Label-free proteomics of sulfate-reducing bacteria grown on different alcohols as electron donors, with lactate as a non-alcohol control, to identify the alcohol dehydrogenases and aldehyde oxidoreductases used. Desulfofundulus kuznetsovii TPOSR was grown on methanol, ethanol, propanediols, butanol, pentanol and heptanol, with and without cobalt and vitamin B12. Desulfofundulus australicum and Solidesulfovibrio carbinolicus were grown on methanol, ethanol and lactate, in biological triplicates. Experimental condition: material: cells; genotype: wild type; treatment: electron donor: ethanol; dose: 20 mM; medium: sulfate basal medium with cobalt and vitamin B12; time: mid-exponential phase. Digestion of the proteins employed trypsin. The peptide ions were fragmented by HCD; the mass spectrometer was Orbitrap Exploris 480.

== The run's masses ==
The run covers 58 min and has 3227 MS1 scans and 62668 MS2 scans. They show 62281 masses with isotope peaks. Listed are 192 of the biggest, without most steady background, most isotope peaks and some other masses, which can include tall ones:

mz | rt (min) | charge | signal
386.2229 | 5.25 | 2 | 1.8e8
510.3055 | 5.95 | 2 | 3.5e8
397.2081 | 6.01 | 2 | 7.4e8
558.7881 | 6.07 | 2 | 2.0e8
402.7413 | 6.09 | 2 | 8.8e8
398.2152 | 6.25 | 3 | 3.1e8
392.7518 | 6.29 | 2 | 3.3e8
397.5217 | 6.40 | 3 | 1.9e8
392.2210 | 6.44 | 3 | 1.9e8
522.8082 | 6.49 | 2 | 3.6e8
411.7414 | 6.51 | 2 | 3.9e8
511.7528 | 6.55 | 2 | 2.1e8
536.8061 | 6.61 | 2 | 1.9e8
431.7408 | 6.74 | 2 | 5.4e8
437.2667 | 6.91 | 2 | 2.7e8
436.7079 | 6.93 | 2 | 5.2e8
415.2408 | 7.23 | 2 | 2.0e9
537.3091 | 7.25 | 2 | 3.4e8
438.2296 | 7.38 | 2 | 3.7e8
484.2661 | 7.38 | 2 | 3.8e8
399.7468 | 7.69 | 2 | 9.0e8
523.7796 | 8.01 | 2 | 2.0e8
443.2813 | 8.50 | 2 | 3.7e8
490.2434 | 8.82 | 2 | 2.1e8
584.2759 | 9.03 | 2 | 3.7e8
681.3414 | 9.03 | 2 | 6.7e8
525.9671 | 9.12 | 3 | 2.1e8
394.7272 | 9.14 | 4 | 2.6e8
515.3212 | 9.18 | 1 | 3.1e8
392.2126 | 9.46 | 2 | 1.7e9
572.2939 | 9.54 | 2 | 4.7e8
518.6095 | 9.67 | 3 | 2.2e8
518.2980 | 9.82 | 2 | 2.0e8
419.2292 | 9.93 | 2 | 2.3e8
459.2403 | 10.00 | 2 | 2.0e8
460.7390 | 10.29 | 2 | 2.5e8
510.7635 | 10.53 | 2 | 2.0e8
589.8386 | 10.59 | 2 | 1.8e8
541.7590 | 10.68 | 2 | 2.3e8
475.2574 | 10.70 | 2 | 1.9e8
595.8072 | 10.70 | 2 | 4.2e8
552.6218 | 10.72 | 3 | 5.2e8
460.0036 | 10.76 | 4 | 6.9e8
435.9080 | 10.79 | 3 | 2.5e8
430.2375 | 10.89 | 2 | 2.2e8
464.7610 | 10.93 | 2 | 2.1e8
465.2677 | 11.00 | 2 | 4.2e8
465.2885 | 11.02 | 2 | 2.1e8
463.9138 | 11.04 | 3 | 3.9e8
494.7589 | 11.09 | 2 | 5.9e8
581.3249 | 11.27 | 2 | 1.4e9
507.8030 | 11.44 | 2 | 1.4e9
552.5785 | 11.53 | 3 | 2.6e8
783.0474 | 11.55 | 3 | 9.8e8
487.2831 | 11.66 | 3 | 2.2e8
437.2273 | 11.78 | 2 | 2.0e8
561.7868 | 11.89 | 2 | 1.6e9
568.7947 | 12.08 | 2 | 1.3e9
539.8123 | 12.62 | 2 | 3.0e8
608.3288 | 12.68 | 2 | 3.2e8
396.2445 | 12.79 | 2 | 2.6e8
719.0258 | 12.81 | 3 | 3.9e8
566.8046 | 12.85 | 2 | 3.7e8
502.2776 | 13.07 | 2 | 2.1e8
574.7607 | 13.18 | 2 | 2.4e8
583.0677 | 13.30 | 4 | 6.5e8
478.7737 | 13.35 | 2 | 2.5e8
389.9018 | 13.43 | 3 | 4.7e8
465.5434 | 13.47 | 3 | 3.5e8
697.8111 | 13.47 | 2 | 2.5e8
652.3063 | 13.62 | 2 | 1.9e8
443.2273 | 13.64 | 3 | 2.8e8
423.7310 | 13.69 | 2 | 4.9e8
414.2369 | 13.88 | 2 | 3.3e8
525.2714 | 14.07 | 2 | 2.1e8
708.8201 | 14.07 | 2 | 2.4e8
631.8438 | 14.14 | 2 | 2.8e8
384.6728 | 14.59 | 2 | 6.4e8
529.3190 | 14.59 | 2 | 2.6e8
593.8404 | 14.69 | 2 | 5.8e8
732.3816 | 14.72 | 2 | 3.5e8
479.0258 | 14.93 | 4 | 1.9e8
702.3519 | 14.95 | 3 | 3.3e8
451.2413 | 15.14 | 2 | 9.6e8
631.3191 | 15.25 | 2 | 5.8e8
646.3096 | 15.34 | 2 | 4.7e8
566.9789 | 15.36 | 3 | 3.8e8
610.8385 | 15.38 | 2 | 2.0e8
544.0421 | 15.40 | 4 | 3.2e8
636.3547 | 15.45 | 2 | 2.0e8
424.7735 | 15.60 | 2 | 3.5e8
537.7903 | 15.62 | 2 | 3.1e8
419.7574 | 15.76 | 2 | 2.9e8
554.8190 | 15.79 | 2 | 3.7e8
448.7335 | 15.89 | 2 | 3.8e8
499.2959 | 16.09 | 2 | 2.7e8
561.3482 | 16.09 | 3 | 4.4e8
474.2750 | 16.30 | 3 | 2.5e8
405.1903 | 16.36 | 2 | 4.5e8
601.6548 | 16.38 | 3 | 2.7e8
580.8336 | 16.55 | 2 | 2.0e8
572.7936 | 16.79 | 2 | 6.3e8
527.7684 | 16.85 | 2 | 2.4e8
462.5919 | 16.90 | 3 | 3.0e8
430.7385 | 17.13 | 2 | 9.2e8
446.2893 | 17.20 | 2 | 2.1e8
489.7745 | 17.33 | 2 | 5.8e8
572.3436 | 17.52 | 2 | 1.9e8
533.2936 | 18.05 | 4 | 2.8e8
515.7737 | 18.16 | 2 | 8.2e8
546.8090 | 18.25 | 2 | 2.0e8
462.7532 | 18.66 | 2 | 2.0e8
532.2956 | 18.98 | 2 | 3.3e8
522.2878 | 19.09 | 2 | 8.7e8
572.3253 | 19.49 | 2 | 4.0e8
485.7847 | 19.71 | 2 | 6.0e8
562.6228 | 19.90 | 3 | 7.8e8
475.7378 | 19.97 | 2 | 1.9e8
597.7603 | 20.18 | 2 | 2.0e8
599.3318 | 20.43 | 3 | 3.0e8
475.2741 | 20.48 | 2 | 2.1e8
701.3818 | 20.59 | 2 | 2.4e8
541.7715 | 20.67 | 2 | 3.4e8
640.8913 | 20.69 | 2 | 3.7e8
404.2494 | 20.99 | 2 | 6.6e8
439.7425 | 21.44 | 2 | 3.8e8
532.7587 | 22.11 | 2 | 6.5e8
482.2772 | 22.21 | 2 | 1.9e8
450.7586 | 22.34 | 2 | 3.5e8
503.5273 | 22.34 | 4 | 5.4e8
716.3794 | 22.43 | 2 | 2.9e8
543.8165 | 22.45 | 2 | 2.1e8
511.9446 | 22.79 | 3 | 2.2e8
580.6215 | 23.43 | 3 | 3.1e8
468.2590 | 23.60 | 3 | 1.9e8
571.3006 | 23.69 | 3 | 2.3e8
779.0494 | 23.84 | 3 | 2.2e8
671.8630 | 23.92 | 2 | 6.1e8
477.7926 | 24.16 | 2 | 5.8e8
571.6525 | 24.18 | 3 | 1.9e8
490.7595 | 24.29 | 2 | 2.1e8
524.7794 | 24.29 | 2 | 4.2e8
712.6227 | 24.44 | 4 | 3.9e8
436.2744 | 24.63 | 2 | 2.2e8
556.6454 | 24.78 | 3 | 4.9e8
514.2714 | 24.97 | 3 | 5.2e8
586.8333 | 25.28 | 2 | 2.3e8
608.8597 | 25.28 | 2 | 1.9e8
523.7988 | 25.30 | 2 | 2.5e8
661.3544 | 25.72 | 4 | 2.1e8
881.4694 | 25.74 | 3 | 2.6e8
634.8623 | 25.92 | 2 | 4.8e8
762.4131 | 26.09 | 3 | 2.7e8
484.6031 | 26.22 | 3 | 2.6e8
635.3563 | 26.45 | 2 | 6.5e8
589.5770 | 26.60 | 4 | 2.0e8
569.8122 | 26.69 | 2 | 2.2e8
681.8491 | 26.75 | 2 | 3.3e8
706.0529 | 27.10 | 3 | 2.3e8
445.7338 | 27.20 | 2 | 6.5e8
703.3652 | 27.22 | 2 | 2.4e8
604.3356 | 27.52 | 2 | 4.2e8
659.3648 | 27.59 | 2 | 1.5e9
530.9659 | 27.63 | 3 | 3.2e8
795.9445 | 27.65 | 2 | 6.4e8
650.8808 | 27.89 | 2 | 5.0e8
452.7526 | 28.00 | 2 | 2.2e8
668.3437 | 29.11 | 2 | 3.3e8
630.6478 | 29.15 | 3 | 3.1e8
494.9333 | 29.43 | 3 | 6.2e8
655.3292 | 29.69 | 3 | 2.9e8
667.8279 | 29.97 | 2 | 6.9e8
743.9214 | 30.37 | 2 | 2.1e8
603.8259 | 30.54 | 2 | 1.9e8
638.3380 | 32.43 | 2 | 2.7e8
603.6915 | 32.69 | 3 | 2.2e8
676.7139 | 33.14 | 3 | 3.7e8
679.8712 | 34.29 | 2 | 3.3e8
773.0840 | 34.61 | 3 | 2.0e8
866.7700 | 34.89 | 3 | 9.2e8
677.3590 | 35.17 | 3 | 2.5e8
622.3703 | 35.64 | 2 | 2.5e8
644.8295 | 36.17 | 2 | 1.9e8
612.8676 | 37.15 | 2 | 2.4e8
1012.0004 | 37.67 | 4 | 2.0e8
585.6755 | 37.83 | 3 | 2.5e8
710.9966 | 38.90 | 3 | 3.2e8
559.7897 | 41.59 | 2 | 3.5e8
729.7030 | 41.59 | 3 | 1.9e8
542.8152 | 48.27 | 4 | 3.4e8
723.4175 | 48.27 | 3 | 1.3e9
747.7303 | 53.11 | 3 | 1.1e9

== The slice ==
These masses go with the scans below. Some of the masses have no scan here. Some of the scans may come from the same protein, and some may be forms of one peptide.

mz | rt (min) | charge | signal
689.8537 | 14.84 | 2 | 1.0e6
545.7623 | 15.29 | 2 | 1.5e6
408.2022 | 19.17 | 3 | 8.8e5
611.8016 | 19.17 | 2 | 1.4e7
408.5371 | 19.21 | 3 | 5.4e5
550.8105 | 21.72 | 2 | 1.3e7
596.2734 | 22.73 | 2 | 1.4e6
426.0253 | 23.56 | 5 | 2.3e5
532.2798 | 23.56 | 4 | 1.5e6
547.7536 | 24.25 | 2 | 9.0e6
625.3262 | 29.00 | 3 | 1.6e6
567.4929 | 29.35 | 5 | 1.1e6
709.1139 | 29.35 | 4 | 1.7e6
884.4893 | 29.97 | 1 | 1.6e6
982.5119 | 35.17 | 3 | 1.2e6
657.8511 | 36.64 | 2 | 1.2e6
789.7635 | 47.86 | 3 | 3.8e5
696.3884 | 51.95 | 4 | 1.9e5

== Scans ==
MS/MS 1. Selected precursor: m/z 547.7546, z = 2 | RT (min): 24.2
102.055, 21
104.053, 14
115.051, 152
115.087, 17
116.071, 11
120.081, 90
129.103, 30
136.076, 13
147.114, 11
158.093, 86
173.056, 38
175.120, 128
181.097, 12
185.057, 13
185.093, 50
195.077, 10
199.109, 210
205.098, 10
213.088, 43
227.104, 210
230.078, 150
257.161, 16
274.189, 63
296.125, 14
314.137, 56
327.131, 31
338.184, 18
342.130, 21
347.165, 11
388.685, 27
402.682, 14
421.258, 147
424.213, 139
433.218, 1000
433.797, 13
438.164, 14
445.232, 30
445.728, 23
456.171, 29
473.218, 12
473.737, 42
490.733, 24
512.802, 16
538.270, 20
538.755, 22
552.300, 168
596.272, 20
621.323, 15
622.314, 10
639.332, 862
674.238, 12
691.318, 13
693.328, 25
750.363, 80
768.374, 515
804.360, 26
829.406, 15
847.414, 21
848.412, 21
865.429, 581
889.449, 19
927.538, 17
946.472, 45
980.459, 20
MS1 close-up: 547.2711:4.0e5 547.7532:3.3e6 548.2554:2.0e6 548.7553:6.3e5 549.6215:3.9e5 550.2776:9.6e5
Putative peptide: GGDPESMFVR 0.99
Source protein: Acetyl-coenzyme A carboxylase carboxyl transferase subunits beta/alpha (C3Y92_14705, A0A4P6HMF1, Solidesulfovibrio carbinolicus)
Fragment annotation: immonium E 102.06, immonium M 104.05, b2 115.05, immonium F 120.08, y1-NH3 158.09, int. GD 173.06, y1 175.12, int. DP-CO 185.09, int. PE-CO 199.11, int. DP 213.09, int. PE 227.10, b3 230.08, y2-NH3 257.16, y2 274.19, int. PES-H2O 296.13, int. PES 314.14, b4 327.13, int. DPE 342.13, y3 421.26, y7-H2O^2 424.21, y7^2 433.22, b5-H2O 438.16, b5 456.17, y8^2 490.73, y4 552.30, y5-H2O 621.32, y5 639.33, int. PESMFV 691.32, y6-H2O 750.36, y6 768.37, y7-H2O 847.41, y7-H2O isotope 848.41, y7 865.43, y8 980.46

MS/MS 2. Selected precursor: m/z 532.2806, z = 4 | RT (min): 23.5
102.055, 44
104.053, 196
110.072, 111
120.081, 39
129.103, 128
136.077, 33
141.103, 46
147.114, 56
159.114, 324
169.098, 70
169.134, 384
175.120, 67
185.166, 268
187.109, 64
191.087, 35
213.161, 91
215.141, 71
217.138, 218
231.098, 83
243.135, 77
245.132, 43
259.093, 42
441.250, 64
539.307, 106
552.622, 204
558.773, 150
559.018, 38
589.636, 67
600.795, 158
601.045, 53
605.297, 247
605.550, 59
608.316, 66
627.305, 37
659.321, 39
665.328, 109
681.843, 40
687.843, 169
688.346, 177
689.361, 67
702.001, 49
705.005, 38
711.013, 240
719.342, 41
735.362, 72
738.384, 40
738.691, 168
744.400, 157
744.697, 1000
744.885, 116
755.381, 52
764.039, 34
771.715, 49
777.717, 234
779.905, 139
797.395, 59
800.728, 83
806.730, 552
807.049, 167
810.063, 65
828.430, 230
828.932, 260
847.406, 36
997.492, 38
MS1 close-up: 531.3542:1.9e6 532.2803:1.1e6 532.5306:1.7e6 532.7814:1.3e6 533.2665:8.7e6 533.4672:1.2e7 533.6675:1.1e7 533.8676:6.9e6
Putative peptide: VLEEPALGARPHHYDFFK 0.90
Source protein: Acetyl-coenzyme A carboxylase carboxyl transferase subunits beta/alpha (C3Y92_14705, A0A4P6HMF1, Solidesulfovibrio carbinolicus)
Fragment annotation: immonium E 102.06, immonium H 110.07, immonium F 120.08, y1-H2O 129.10, immonium Y 136.08, y1 147.11, a2 185.17, b2 213.16, y3 441.25, y14^3 552.62, y11^2 687.84, y11^2 isotope 688.35, y5 719.34, y13^2 779.91, y14^2 828.43, y14^2 isotope 828.93

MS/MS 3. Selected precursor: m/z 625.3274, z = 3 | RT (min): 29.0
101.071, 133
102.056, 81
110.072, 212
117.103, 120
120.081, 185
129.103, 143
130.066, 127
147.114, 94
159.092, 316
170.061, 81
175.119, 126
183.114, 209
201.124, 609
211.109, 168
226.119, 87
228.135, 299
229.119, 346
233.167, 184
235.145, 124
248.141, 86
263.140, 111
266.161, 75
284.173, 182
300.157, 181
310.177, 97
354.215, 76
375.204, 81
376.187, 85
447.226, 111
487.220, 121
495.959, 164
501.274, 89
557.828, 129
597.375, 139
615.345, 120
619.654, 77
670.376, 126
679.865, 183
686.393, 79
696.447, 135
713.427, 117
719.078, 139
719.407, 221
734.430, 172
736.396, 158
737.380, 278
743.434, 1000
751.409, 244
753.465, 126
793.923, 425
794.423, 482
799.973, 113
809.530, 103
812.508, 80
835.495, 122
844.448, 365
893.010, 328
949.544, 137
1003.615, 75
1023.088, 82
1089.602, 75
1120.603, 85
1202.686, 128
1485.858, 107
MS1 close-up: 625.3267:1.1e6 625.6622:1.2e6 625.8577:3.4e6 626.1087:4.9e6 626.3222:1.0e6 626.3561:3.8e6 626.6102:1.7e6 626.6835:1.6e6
Putative peptide: WTLDEDAADRLVWKR 0.99
Source protein: Acetyl-coenzyme A carboxylase carboxyl transferase subunits beta/alpha (C3Y92_14705, A0A4P6HMF1, Solidesulfovibrio carbinolicus)
Fragment annotation: immonium E 102.06, immonium W 159.09, y1 175.12, y9^2 557.83, y10^2 615.35, precursor-NH3^3 619.65, y11^2 679.87, y12^2 737.38, y13^2 793.92, y13^2 isotope 794.42, y14^2 844.45
Another precursor seems to contribute: EVVQFIDALPQKEGHLVTVLHK (4+, m/z 625.86): y1 147.11, b2 229.12, y2 284.17, y5 597.38, y6 696.45, y7 809.53, y9 1003.62, y13 1485.86

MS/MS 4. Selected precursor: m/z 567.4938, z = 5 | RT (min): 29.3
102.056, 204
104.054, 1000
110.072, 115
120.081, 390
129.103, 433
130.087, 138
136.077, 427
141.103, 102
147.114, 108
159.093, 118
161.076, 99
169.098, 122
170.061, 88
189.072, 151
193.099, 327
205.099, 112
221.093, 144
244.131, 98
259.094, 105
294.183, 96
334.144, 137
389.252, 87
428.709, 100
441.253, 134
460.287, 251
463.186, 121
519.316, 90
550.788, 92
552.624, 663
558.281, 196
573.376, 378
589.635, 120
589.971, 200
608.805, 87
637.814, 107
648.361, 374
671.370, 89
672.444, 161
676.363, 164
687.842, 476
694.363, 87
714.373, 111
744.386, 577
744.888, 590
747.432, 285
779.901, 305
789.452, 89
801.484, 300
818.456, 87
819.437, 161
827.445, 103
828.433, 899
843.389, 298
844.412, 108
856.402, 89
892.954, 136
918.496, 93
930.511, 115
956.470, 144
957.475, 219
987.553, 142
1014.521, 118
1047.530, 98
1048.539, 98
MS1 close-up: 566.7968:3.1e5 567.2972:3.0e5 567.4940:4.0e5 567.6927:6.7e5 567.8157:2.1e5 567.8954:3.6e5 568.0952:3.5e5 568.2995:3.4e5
Against scan 2, this peptide measures about 707.34 Da heavier. Recurring here: scan 2's y1, y3, y11^2, y13^2, y14^2 and y14^3.
Putative peptide: MGYIDKVLEEPALGARPHHYDFFK 0.90
Source protein: Acetyl-coenzyme A carboxylase carboxyl transferase subunits beta/alpha (C3Y92_14705, A0A4P6HMF1, Solidesulfovibrio carbinolicus)
Fragment annotation: immonium E 102.06, immonium M 104.05, immonium H 110.07, immonium F 120.08, y1-H2O 129.10, y1-NH3 130.09, immonium Y 136.08, int. PA-CO 141.10, y1 147.11, a2 161.08, int. PA 169.10, b2 189.07, int. GY-CO 193.10, int. GY 221.09, int. DK 244.13, int. EE 259.09, y2 294.18, y6^2 428.71, y3 441.25, y14^3 552.62, y11^2 687.84, y12^2 744.39, y12^2 isotope 744.89, y13^2 779.90, y14^2 828.43, y6 856.40, y15^2 892.95, y16^2 957.48
Another precursor seems to contribute: LHSYGPMGLVELTSAK (3+, m/z 568.30): y5 519.32, y6 648.36, y7 747.43, b8 843.39, b9 956.47

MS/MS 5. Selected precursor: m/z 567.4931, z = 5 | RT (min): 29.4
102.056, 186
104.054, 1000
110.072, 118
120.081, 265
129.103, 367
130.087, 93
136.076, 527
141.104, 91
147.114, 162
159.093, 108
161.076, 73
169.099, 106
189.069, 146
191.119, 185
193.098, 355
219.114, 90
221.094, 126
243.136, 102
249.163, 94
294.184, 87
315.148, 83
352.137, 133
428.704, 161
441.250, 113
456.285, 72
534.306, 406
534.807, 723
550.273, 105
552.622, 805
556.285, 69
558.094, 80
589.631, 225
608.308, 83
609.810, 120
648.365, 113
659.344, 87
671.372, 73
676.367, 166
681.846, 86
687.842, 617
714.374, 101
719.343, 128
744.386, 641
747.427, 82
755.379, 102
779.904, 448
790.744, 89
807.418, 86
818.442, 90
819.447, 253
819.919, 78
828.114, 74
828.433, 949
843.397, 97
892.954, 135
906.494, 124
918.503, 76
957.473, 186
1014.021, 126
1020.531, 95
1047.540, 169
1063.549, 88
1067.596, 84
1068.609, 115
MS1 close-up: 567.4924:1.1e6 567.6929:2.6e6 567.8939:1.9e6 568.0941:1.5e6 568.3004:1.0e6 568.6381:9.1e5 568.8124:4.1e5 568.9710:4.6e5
Same precursor as scan 4 and at about the same time. Shared peaks include scan 4's y6^2, y11^2, y12^2, y13^2, y14^2, y14^3, y15^2 and y16^2.
Putative peptide: MGYIDKVLEEPALGARPHHYDFFK 0.99
Source protein: Acetyl-coenzyme A carboxylase carboxyl transferase subunits beta/alpha (C3Y92_14705, A0A4P6HMF1, Solidesulfovibrio carbinolicus)
Fragment annotation: immonium E 102.06, immonium M 104.05, immonium H 110.07, immonium F 120.08, y1-H2O 129.10, y1-NH3 130.09, immonium Y 136.08, int. PA-CO 141.10, y1 147.11, a2 161.08, int. PA 169.10, b2 189.07, int. GY-CO 193.10, int. GY 221.09, int. LE 243.14, y2 294.18, b3 352.14, y6^2 428.70, y3 441.25, int. IDKV 456.29, y14^3 552.62, y4 556.29, y10^2 659.34, y11^2 687.84, y5 719.34, y12^2 744.39, y13^2 779.90, b7 807.42, y14-NH3^2 819.92, y21^3 828.11, y14^2 828.43, y15^2 892.95, y16^2 957.47, y17^2 1014.02, y18^2 1063.55

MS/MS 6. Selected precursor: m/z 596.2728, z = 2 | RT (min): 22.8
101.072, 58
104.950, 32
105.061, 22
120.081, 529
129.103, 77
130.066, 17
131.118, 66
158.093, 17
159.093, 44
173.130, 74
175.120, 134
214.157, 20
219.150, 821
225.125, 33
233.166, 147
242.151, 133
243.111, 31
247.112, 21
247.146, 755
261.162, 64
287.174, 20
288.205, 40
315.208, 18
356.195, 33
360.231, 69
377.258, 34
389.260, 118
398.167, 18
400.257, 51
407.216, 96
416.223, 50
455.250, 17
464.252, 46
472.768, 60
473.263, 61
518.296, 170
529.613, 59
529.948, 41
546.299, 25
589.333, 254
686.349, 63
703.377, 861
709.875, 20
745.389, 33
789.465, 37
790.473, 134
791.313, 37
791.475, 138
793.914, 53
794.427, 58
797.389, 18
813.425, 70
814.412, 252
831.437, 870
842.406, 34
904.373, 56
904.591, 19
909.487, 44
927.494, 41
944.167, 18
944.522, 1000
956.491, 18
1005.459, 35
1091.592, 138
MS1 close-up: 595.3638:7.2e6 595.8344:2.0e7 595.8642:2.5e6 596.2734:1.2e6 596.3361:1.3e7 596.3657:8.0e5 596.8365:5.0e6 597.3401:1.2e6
Putative peptide: WTLDEDAADR 0.90
Source protein: Acetyl-coenzyme A carboxylase carboxyl transferase subunits beta/alpha (C3Y92_14705, A0A4P6HMF1, Solidesulfovibrio carbinolicus)
Fragment annotation: y1-NH3 158.09, immonium W 159.09, y1 175.12, y7 791.31, y9 1005.46
Another precursor seems to contribute: VFLQNAETIR (2+, m/z 595.83): b2 247.15, y2 288.21, b3 360.23, y4 518.30, y5 589.33, y6 703.38, y7 831.44, y8 944.52

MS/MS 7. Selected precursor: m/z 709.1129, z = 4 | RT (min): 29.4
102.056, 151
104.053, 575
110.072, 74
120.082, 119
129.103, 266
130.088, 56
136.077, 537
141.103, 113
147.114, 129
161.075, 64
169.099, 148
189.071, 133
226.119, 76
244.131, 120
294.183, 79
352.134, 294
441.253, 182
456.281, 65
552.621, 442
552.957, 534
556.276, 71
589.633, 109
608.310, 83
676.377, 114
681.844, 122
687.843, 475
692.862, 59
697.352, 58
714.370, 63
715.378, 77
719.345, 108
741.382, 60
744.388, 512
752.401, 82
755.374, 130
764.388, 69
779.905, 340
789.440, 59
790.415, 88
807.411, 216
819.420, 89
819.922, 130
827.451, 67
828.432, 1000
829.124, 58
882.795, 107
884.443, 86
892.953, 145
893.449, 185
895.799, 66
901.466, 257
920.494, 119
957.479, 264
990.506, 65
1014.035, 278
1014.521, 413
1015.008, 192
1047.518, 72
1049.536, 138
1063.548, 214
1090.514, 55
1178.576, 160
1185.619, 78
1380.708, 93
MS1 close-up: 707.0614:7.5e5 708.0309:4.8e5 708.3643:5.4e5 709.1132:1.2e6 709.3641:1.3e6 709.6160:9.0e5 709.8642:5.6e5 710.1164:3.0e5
Same neutral mass as scan 5, at another charge and at about the same time. Recurring here: scan 5's y11^2, y12^2, y13^2, y14^2, y14^3, y15^2, y16^2 and y18^2.
Putative peptide: MGYIDKVLEEPALGARPHHYDFFK 0.99
Source protein: Acetyl-coenzyme A carboxylase carboxyl transferase subunits beta/alpha (C3Y92_14705, A0A4P6HMF1, Solidesulfovibrio carbinolicus)
Fragment annotation: immonium E 102.06, immonium M 104.05, immonium H 110.07, immonium F 120.08, y1-H2O 129.10, y1-NH3 130.09, immonium Y 136.08, int. PA-CO 141.10, y1 147.11, a2 161.08, int. PA 169.10, b2 189.07, int. DK 244.13, y2 294.18, b3 352.13, y3 441.25, int. IDKV 456.28, y14^3 552.62, y14^3 isotope 552.96, y4 556.28, y11^2 687.84, y5 719.35, y12^2 744.39, y13^2 779.91, y20^3 790.42, b7 807.41, y14-H2O^2 819.42, y14-NH3^2 819.92, y14^2 828.43, y15-NH3^2 884.44, y15^2 892.95, y15^2 isotope 893.45, y23^3 901.47, b8 920.49, y16^2 957.48, b9 1049.54, y18^2 1063.55, y8 1090.51, b10 1178.58

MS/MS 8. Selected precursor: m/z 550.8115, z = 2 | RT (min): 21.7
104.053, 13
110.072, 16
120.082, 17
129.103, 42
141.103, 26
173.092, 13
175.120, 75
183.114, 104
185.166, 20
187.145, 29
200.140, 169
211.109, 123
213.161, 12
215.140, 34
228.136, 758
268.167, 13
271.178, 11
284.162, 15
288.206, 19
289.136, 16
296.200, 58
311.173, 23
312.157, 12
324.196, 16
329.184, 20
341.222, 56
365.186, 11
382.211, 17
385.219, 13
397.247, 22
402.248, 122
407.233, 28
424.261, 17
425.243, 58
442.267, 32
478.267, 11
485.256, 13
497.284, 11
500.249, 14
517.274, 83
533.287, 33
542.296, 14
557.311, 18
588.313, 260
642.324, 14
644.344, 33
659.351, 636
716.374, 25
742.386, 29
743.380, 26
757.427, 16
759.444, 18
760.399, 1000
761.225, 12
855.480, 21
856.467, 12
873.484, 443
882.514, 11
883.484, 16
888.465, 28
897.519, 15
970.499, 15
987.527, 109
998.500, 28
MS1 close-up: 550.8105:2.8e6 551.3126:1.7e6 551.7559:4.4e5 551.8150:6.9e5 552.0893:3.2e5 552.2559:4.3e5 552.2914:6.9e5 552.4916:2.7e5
Putative peptide: LNITAADNLR 0.99
Source protein: Acetyl-coenzyme A carboxylase carboxyl transferase subunits beta/alpha (C3Y92_14705, A0A4P6HMF1, Solidesulfovibrio carbinolicus)
Fragment annotation: int. TA 173.09, y1 175.12, int. IT-CO 187.15, a2 200.14, b2-NH3 211.11, int. IT 215.14, b2 228.14, y2-NH3 271.18, y2 288.21, int. NIT-H2O 311.17, b3-NH3 324.20, int. NIT 329.18, b3 341.22, y3-NH3 385.22, y3 402.25, b4-H2O 424.26, b4-NH3 425.24, b4 442.27, y4-NH3 500.25, y4 517.27, precursor-NH3^2 542.30, y5 588.31, y6-NH3 642.32, y6 659.35, y7-H2O 742.39, y7 760.40, y8-H2O 855.48, y8 873.48, y9-NH3 970.50, y9 987.53

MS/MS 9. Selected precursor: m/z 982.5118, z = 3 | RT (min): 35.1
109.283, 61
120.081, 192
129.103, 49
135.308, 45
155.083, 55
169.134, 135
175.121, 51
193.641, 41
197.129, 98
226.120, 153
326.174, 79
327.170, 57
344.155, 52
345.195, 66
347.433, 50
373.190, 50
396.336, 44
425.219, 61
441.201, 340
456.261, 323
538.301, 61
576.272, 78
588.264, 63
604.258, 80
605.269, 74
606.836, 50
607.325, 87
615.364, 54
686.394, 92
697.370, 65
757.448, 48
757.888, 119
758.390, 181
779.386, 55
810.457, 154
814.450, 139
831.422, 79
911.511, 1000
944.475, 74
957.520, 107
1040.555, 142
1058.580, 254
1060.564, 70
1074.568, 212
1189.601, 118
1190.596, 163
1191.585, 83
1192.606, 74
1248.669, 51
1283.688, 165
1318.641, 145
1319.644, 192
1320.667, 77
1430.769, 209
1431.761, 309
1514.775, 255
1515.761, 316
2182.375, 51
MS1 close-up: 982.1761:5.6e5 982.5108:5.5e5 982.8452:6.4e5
Putative peptide: IPIHSYVFTPGAFPVEDYPGAAQQIAR picked at isotope +1 0.99
Source protein: Acetyl-coenzyme A carboxylase carboxyl transferase subunits beta/alpha (C3Y92_14705, A0A4P6HMF1, Solidesulfovibrio carbinolicus)
Fragment annotation: immonium F 120.08, int. PG 155.08, int. PV-CO 169.13, y1 175.12, int. PV 197.13, int. PGA 226.12, int. PVE 326.17, int. TPGA 327.17, int. PGAF 373.19, int. PGAAQ 425.22, int. PVED 441.20, y9^2 456.26, b11^2 606.84, y5 615.36, y6 686.39, int. PIHSYV 697.37, y7 757.45, y14^2 757.89, y14^2 isotope 758.39, b7 810.46, y8 814.45, y15^2 831.42, y9 911.51, b8 957.52, b9-H2O 1040.56, b9 1058.58, y10 1074.57, y11 1189.60, y22-NH3^2 1190.60, b12 1283.69, y12 1318.64, y12 isotope 1319.64, b13 1430.77, b13 isotope 1431.76, y14 1514.78

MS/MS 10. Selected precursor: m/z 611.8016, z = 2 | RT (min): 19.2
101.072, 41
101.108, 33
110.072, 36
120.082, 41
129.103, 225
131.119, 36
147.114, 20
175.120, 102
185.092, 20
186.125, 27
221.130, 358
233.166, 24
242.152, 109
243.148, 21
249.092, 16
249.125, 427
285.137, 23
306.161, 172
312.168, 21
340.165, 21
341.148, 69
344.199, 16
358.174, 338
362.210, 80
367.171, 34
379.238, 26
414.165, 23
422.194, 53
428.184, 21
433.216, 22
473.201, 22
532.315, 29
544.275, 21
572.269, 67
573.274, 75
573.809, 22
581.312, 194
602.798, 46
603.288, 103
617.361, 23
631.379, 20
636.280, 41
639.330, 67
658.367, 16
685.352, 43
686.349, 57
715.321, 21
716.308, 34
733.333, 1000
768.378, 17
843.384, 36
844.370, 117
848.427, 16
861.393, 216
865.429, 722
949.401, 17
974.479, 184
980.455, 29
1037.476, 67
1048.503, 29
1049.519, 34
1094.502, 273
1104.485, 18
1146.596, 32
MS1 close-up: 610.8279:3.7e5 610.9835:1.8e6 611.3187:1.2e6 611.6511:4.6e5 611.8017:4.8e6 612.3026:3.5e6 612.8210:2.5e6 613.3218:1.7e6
Relative to scan 1, this peptide measures about 128.09 Da heavier. Recurring here: scan 1's y1, y5, y6, y7, y7^2 and y8. Moved by the same mass: that scan's b2 to 243.15 (b3 here), b3 to 358.17 (b4 here).
Putative peptide: KGGDPESMFVR 0.99
Source protein: Acetyl-coenzyme A carboxylase carboxyl transferase subunits beta/alpha (C3Y92_14705, A0A4P6HMF1, Solidesulfovibrio carbinolicus)
Fragment annotation: a1 101.11, immonium F 120.08, y1 175.12, b2 186.13, b3 243.15, b4-H2O 340.17, b4-NH3 341.15, b4 358.17, y7^2 433.22, precursor-H2O^2 602.80, precursor-NH3^2 603.29, y5 639.33, y6 768.38, y7 865.43, b9 949.40, y8 980.46, y9 1037.48, y10 1094.50
Another precursor seems to contribute: TFIQPSQDMR (2+, m/z 611.80): b2 249.13, y2 306.16, b3 362.21, y5 636.28, y6 733.33, y7 861.39, y8 974.48

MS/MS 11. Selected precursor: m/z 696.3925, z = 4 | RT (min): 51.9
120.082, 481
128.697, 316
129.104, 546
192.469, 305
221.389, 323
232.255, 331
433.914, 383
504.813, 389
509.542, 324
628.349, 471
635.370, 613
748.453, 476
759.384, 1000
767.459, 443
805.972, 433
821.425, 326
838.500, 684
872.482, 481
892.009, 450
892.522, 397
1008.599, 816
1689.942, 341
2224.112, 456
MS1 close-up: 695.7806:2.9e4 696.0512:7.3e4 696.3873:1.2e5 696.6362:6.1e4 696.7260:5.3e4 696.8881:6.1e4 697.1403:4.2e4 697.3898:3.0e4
Putative peptide: TLRQEMIQATDQVFLGIAGFKLFR 0.90
Source protein: Acetyl-coenzyme A carboxylase carboxyl transferase subunits beta/alpha (C3Y92_14705, A0A4P6HMF1, Solidesulfovibrio carbinolicus)
Fragment annotation: immonium F 120.08, y9^2 504.81, b5 628.35, y13^2 748.45, b6 759.38, y6 767.46, y14^2 805.97, y7 838.50, b7 872.48, y16^2 892.01, y9 1008.60

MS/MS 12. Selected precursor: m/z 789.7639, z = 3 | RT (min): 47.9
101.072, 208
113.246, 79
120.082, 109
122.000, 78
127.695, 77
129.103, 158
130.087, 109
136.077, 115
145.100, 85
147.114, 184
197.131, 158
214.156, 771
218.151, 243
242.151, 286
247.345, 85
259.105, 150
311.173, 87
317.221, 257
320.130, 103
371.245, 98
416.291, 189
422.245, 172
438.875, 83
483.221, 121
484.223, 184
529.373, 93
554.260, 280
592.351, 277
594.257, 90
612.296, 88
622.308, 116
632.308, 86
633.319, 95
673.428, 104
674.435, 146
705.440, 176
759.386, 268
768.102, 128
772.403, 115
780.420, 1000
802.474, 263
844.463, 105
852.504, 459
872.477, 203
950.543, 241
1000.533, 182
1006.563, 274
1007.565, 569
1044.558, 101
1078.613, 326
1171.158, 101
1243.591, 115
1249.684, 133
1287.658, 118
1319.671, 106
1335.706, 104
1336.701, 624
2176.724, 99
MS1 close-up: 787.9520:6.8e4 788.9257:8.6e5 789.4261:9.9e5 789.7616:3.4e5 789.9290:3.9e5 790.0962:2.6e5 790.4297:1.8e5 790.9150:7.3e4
Putative peptide: TLRQEMIQATDQVFLGIAGFK picked at isotope +1 0.99
Source protein: Acetyl-coenzyme A carboxylase carboxyl transferase subunits beta/alpha (C3Y92_14705, A0A4P6HMF1, Solidesulfovibrio carbinolicus)
Fragment annotation: immonium Q 101.07, immonium F 120.08, y1-H2O 129.10, y1-NH3 130.09, y1 147.11, b2-H2O 197.13, int. GIA 242.15, b3 371.25, y4 422.25, y6 592.35, y7 705.44, b6 759.39, y8 852.50, b7 872.48, b8 1000.53, b11 1287.66

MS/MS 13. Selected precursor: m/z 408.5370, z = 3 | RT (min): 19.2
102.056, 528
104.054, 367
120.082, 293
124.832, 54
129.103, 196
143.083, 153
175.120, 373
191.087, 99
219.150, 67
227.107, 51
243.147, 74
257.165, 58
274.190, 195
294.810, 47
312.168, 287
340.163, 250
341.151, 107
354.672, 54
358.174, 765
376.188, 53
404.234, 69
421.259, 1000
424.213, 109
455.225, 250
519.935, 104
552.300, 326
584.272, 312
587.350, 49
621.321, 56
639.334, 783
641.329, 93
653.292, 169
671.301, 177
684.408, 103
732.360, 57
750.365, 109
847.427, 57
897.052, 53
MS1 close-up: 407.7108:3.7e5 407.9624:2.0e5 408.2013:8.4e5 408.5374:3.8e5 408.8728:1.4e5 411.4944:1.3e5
Putative peptide: KGGDPESMFVR picked at isotope +1 0.99
Source protein: Acetyl-coenzyme A carboxylase carboxyl transferase subunits beta/alpha (C3Y92_14705, A0A4P6HMF1, Solidesulfovibrio carbinolicus)
Fragment annotation: immonium E 102.06, immonium M 104.05, immonium F 120.08, y1 175.12, b3 243.15, y2-NH3 257.17, y2 274.19, b4-H2O 340.16, b4-NH3 341.15, b4 358.17, y3-NH3 404.23, y3 421.26, y7-H2O^2 424.21, b5 455.23, y4 552.30, b6 584.27, y5-H2O 621.32, y5 639.33, b7-H2O 653.29, b7 671.30, y6-H2O 750.37, y7-H2O 847.43

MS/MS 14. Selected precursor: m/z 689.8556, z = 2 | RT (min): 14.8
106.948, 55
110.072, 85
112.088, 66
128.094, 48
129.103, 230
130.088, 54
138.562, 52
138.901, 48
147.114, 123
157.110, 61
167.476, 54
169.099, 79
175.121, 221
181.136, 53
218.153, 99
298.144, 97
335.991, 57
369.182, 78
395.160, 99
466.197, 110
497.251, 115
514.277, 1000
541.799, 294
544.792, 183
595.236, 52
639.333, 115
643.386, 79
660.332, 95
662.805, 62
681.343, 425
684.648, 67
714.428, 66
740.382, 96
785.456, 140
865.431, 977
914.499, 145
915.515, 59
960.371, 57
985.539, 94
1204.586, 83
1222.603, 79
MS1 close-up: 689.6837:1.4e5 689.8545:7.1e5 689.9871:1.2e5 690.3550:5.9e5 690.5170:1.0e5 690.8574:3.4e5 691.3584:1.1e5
Relative to scan 10, the neutral mass is about 156.11 Da heavier. The peaks in common include scan 10's y1, y5 and y7. Moved by the same mass: scan 10's b4 to 514.28 (b5 here).
Putative peptide: RKGGDPESMFVR 0.90
Source protein: Acetyl-coenzyme A carboxylase carboxyl transferase subunits beta/alpha (C3Y92_14705, A0A4P6HMF1, Solidesulfovibrio carbinolicus)
Fragment annotation: immonium R-NH3 112.09, y1-H2O 157.11, y1 175.12, b5-NH3 497.25, b5 514.28, y5 639.33, precursor-NH3^2 681.34, b7 740.38, y7 865.43, b11 1204.59, y11 1222.60

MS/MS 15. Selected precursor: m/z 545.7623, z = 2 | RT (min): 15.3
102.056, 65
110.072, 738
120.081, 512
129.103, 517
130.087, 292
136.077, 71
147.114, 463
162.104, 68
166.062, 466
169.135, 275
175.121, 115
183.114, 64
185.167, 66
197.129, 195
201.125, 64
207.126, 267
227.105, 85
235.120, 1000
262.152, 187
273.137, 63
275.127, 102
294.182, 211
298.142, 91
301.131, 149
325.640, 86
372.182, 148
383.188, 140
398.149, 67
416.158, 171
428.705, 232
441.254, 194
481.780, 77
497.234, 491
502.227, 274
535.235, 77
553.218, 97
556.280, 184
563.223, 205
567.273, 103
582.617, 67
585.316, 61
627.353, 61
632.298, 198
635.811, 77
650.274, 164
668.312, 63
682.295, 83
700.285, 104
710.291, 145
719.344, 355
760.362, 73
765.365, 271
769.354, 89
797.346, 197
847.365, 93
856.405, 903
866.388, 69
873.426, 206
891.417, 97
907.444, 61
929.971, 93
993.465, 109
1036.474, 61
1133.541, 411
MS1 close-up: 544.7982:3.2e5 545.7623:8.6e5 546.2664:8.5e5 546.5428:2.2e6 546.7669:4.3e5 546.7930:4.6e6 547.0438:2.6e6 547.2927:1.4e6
Against scan 2, the neutral mass is about 1035.58 Da lighter. The peaks in common include scan 2's y1, y3 and y5.
Putative peptide: PHHYDFFK 0.99
Source protein: Acetyl-coenzyme A carboxylase carboxyl transferase subunits beta/alpha (C3Y92_14705, A0A4P6HMF1, Solidesulfovibrio carbinolicus)
Fragment annotation: immonium H 110.07, immonium F 120.08, y1-H2O 129.10, y1-NH3 130.09, immonium Y 136.08, y1 147.11, a2 207.13, b2 235.12, int. HY-CO 273.14, int. HH 275.13, y2 294.18, int. HY 301.13, b5^2 325.64, b3 372.18, int. HYD 416.16, y6^2 428.71, y3 441.25, y7^2 497.23, int. HHYD 553.22, y4 556.28, b5 650.27, y5 719.34, b6 797.35, y6 856.41, y7 993.47

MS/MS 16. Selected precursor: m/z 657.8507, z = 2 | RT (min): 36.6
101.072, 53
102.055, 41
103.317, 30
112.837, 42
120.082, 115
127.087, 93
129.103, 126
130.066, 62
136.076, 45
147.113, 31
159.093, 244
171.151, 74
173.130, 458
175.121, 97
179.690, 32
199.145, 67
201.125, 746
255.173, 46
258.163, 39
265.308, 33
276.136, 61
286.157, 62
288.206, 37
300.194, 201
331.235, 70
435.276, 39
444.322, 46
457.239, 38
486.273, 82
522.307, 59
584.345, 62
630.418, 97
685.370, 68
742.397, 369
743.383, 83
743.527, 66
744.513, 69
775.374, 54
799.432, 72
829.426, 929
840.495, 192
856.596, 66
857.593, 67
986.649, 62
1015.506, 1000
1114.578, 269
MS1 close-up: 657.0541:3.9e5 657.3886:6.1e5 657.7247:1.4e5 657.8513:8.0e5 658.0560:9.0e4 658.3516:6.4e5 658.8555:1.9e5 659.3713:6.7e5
Putative peptide: SLVWSGYSFIR 0.99
Source protein: Acetyl-coenzyme A carboxylase carboxyl transferase subunits beta/alpha (C3Y92_14705, A0A4P6HMF1, Solidesulfovibrio carbinolicus)
Fragment annotation: immonium F 120.08, immonium Y 136.08, immonium W 159.09, a2 173.13, y1 175.12, b2 201.13, int. VW-CO 258.16, int. VW 286.16, y2 288.21, b3 300.19, y3 435.28, b4 486.27, y4 522.31, y5 685.37, y6 742.40, b7-H2O 775.37, y7 829.43, y8 1015.51, y9 1114.58
Another precursor seems to contribute: LGDKVASQNAEILSVLLAK (3+, m/z 657.05): y1 147.11, y3 331.24, y4 444.32, b6 584.35, b8 799.43, y8 856.60

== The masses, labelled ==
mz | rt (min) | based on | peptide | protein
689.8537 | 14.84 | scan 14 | RKGGDPESMFVR | Acetyl-coenzyme A carboxylase carboxyl transferase subunits beta/alpha (A0A4P6HMF1)
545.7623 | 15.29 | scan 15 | PHHYDFFK | Acetyl-coenzyme A carboxylase carboxyl transferase subunits beta/alpha (A0A4P6HMF1)
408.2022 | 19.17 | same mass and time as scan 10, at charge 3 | KGGDPESMFVR | Acetyl-coenzyme A carboxylase carboxyl transferase subunits beta/alpha (A0A4P6HMF1)
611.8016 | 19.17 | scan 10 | KGGDPESMFVR | Acetyl-coenzyme A carboxylase carboxyl transferase subunits beta/alpha (A0A4P6HMF1)
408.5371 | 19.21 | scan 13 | KGGDPESMFVR picked at isotope +1 | Acetyl-coenzyme A carboxylase carboxyl transferase subunits beta/alpha (A0A4P6HMF1)
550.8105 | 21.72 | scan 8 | LNITAADNLR | Acetyl-coenzyme A carboxylase carboxyl transferase subunits beta/alpha (A0A4P6HMF1)
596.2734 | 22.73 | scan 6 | WTLDEDAADR | Acetyl-coenzyme A carboxylase carboxyl transferase subunits beta/alpha (A0A4P6HMF1)
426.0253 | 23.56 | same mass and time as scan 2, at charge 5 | VLEEPALGARPHHYDFFK | Acetyl-coenzyme A carboxylase carboxyl transferase subunits beta/alpha (A0A4P6HMF1)
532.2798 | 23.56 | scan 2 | VLEEPALGARPHHYDFFK | Acetyl-coenzyme A carboxylase carboxyl transferase subunits beta/alpha (A0A4P6HMF1)
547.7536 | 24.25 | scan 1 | GGDPESMFVR | Acetyl-coenzyme A carboxylase carboxyl transferase subunits beta/alpha (A0A4P6HMF1)
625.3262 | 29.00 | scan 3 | WTLDEDAADRLVWKR | Acetyl-coenzyme A carboxylase carboxyl transferase subunits beta/alpha (A0A4P6HMF1)
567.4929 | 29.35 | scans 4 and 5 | MGYIDKVLEEPALGARPHHYDFFK | Acetyl-coenzyme A carboxylase carboxyl transferase subunits beta/alpha (A0A4P6HMF1)
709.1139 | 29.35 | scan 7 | MGYIDKVLEEPALGARPHHYDFFK | Acetyl-coenzyme A carboxylase carboxyl transferase subunits beta/alpha (A0A4P6HMF1)
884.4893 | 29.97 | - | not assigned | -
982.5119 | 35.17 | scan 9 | IPIHSYVFTPGAFPVEDYPGAAQQIAR picked at isotope +1 | Acetyl-coenzyme A carboxylase carboxyl transferase subunits beta/alpha (A0A4P6HMF1)
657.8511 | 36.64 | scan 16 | SLVWSGYSFIR | Acetyl-coenzyme A carboxylase carboxyl transferase subunits beta/alpha (A0A4P6HMF1)
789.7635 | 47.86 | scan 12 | TLRQEMIQATDQVFLGIAGFK picked at isotope +1 | Acetyl-coenzyme A carboxylase carboxyl transferase subunits beta/alpha (A0A4P6HMF1)
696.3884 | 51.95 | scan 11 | TLRQEMIQATDQVFLGIAGFKLFR | Acetyl-coenzyme A carboxylase carboxyl transferase subunits beta/alpha (A0A4P6HMF1)

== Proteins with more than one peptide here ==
- Scans 1, 2, 3, 4, 5, 6, 7, 8, 9, 10, 11, 12, 13, 14, 15 and 16: 13 peptides of Acetyl-coenzyme A carboxylase carboxyl transferase subunits beta/alpha (C3Y92_14705, A0A4P6HMF1, Solidesulfovibrio carbinolicus). These scans cover residues 175-201, 275-332, 339-365 and 393-403 of its 748 residues.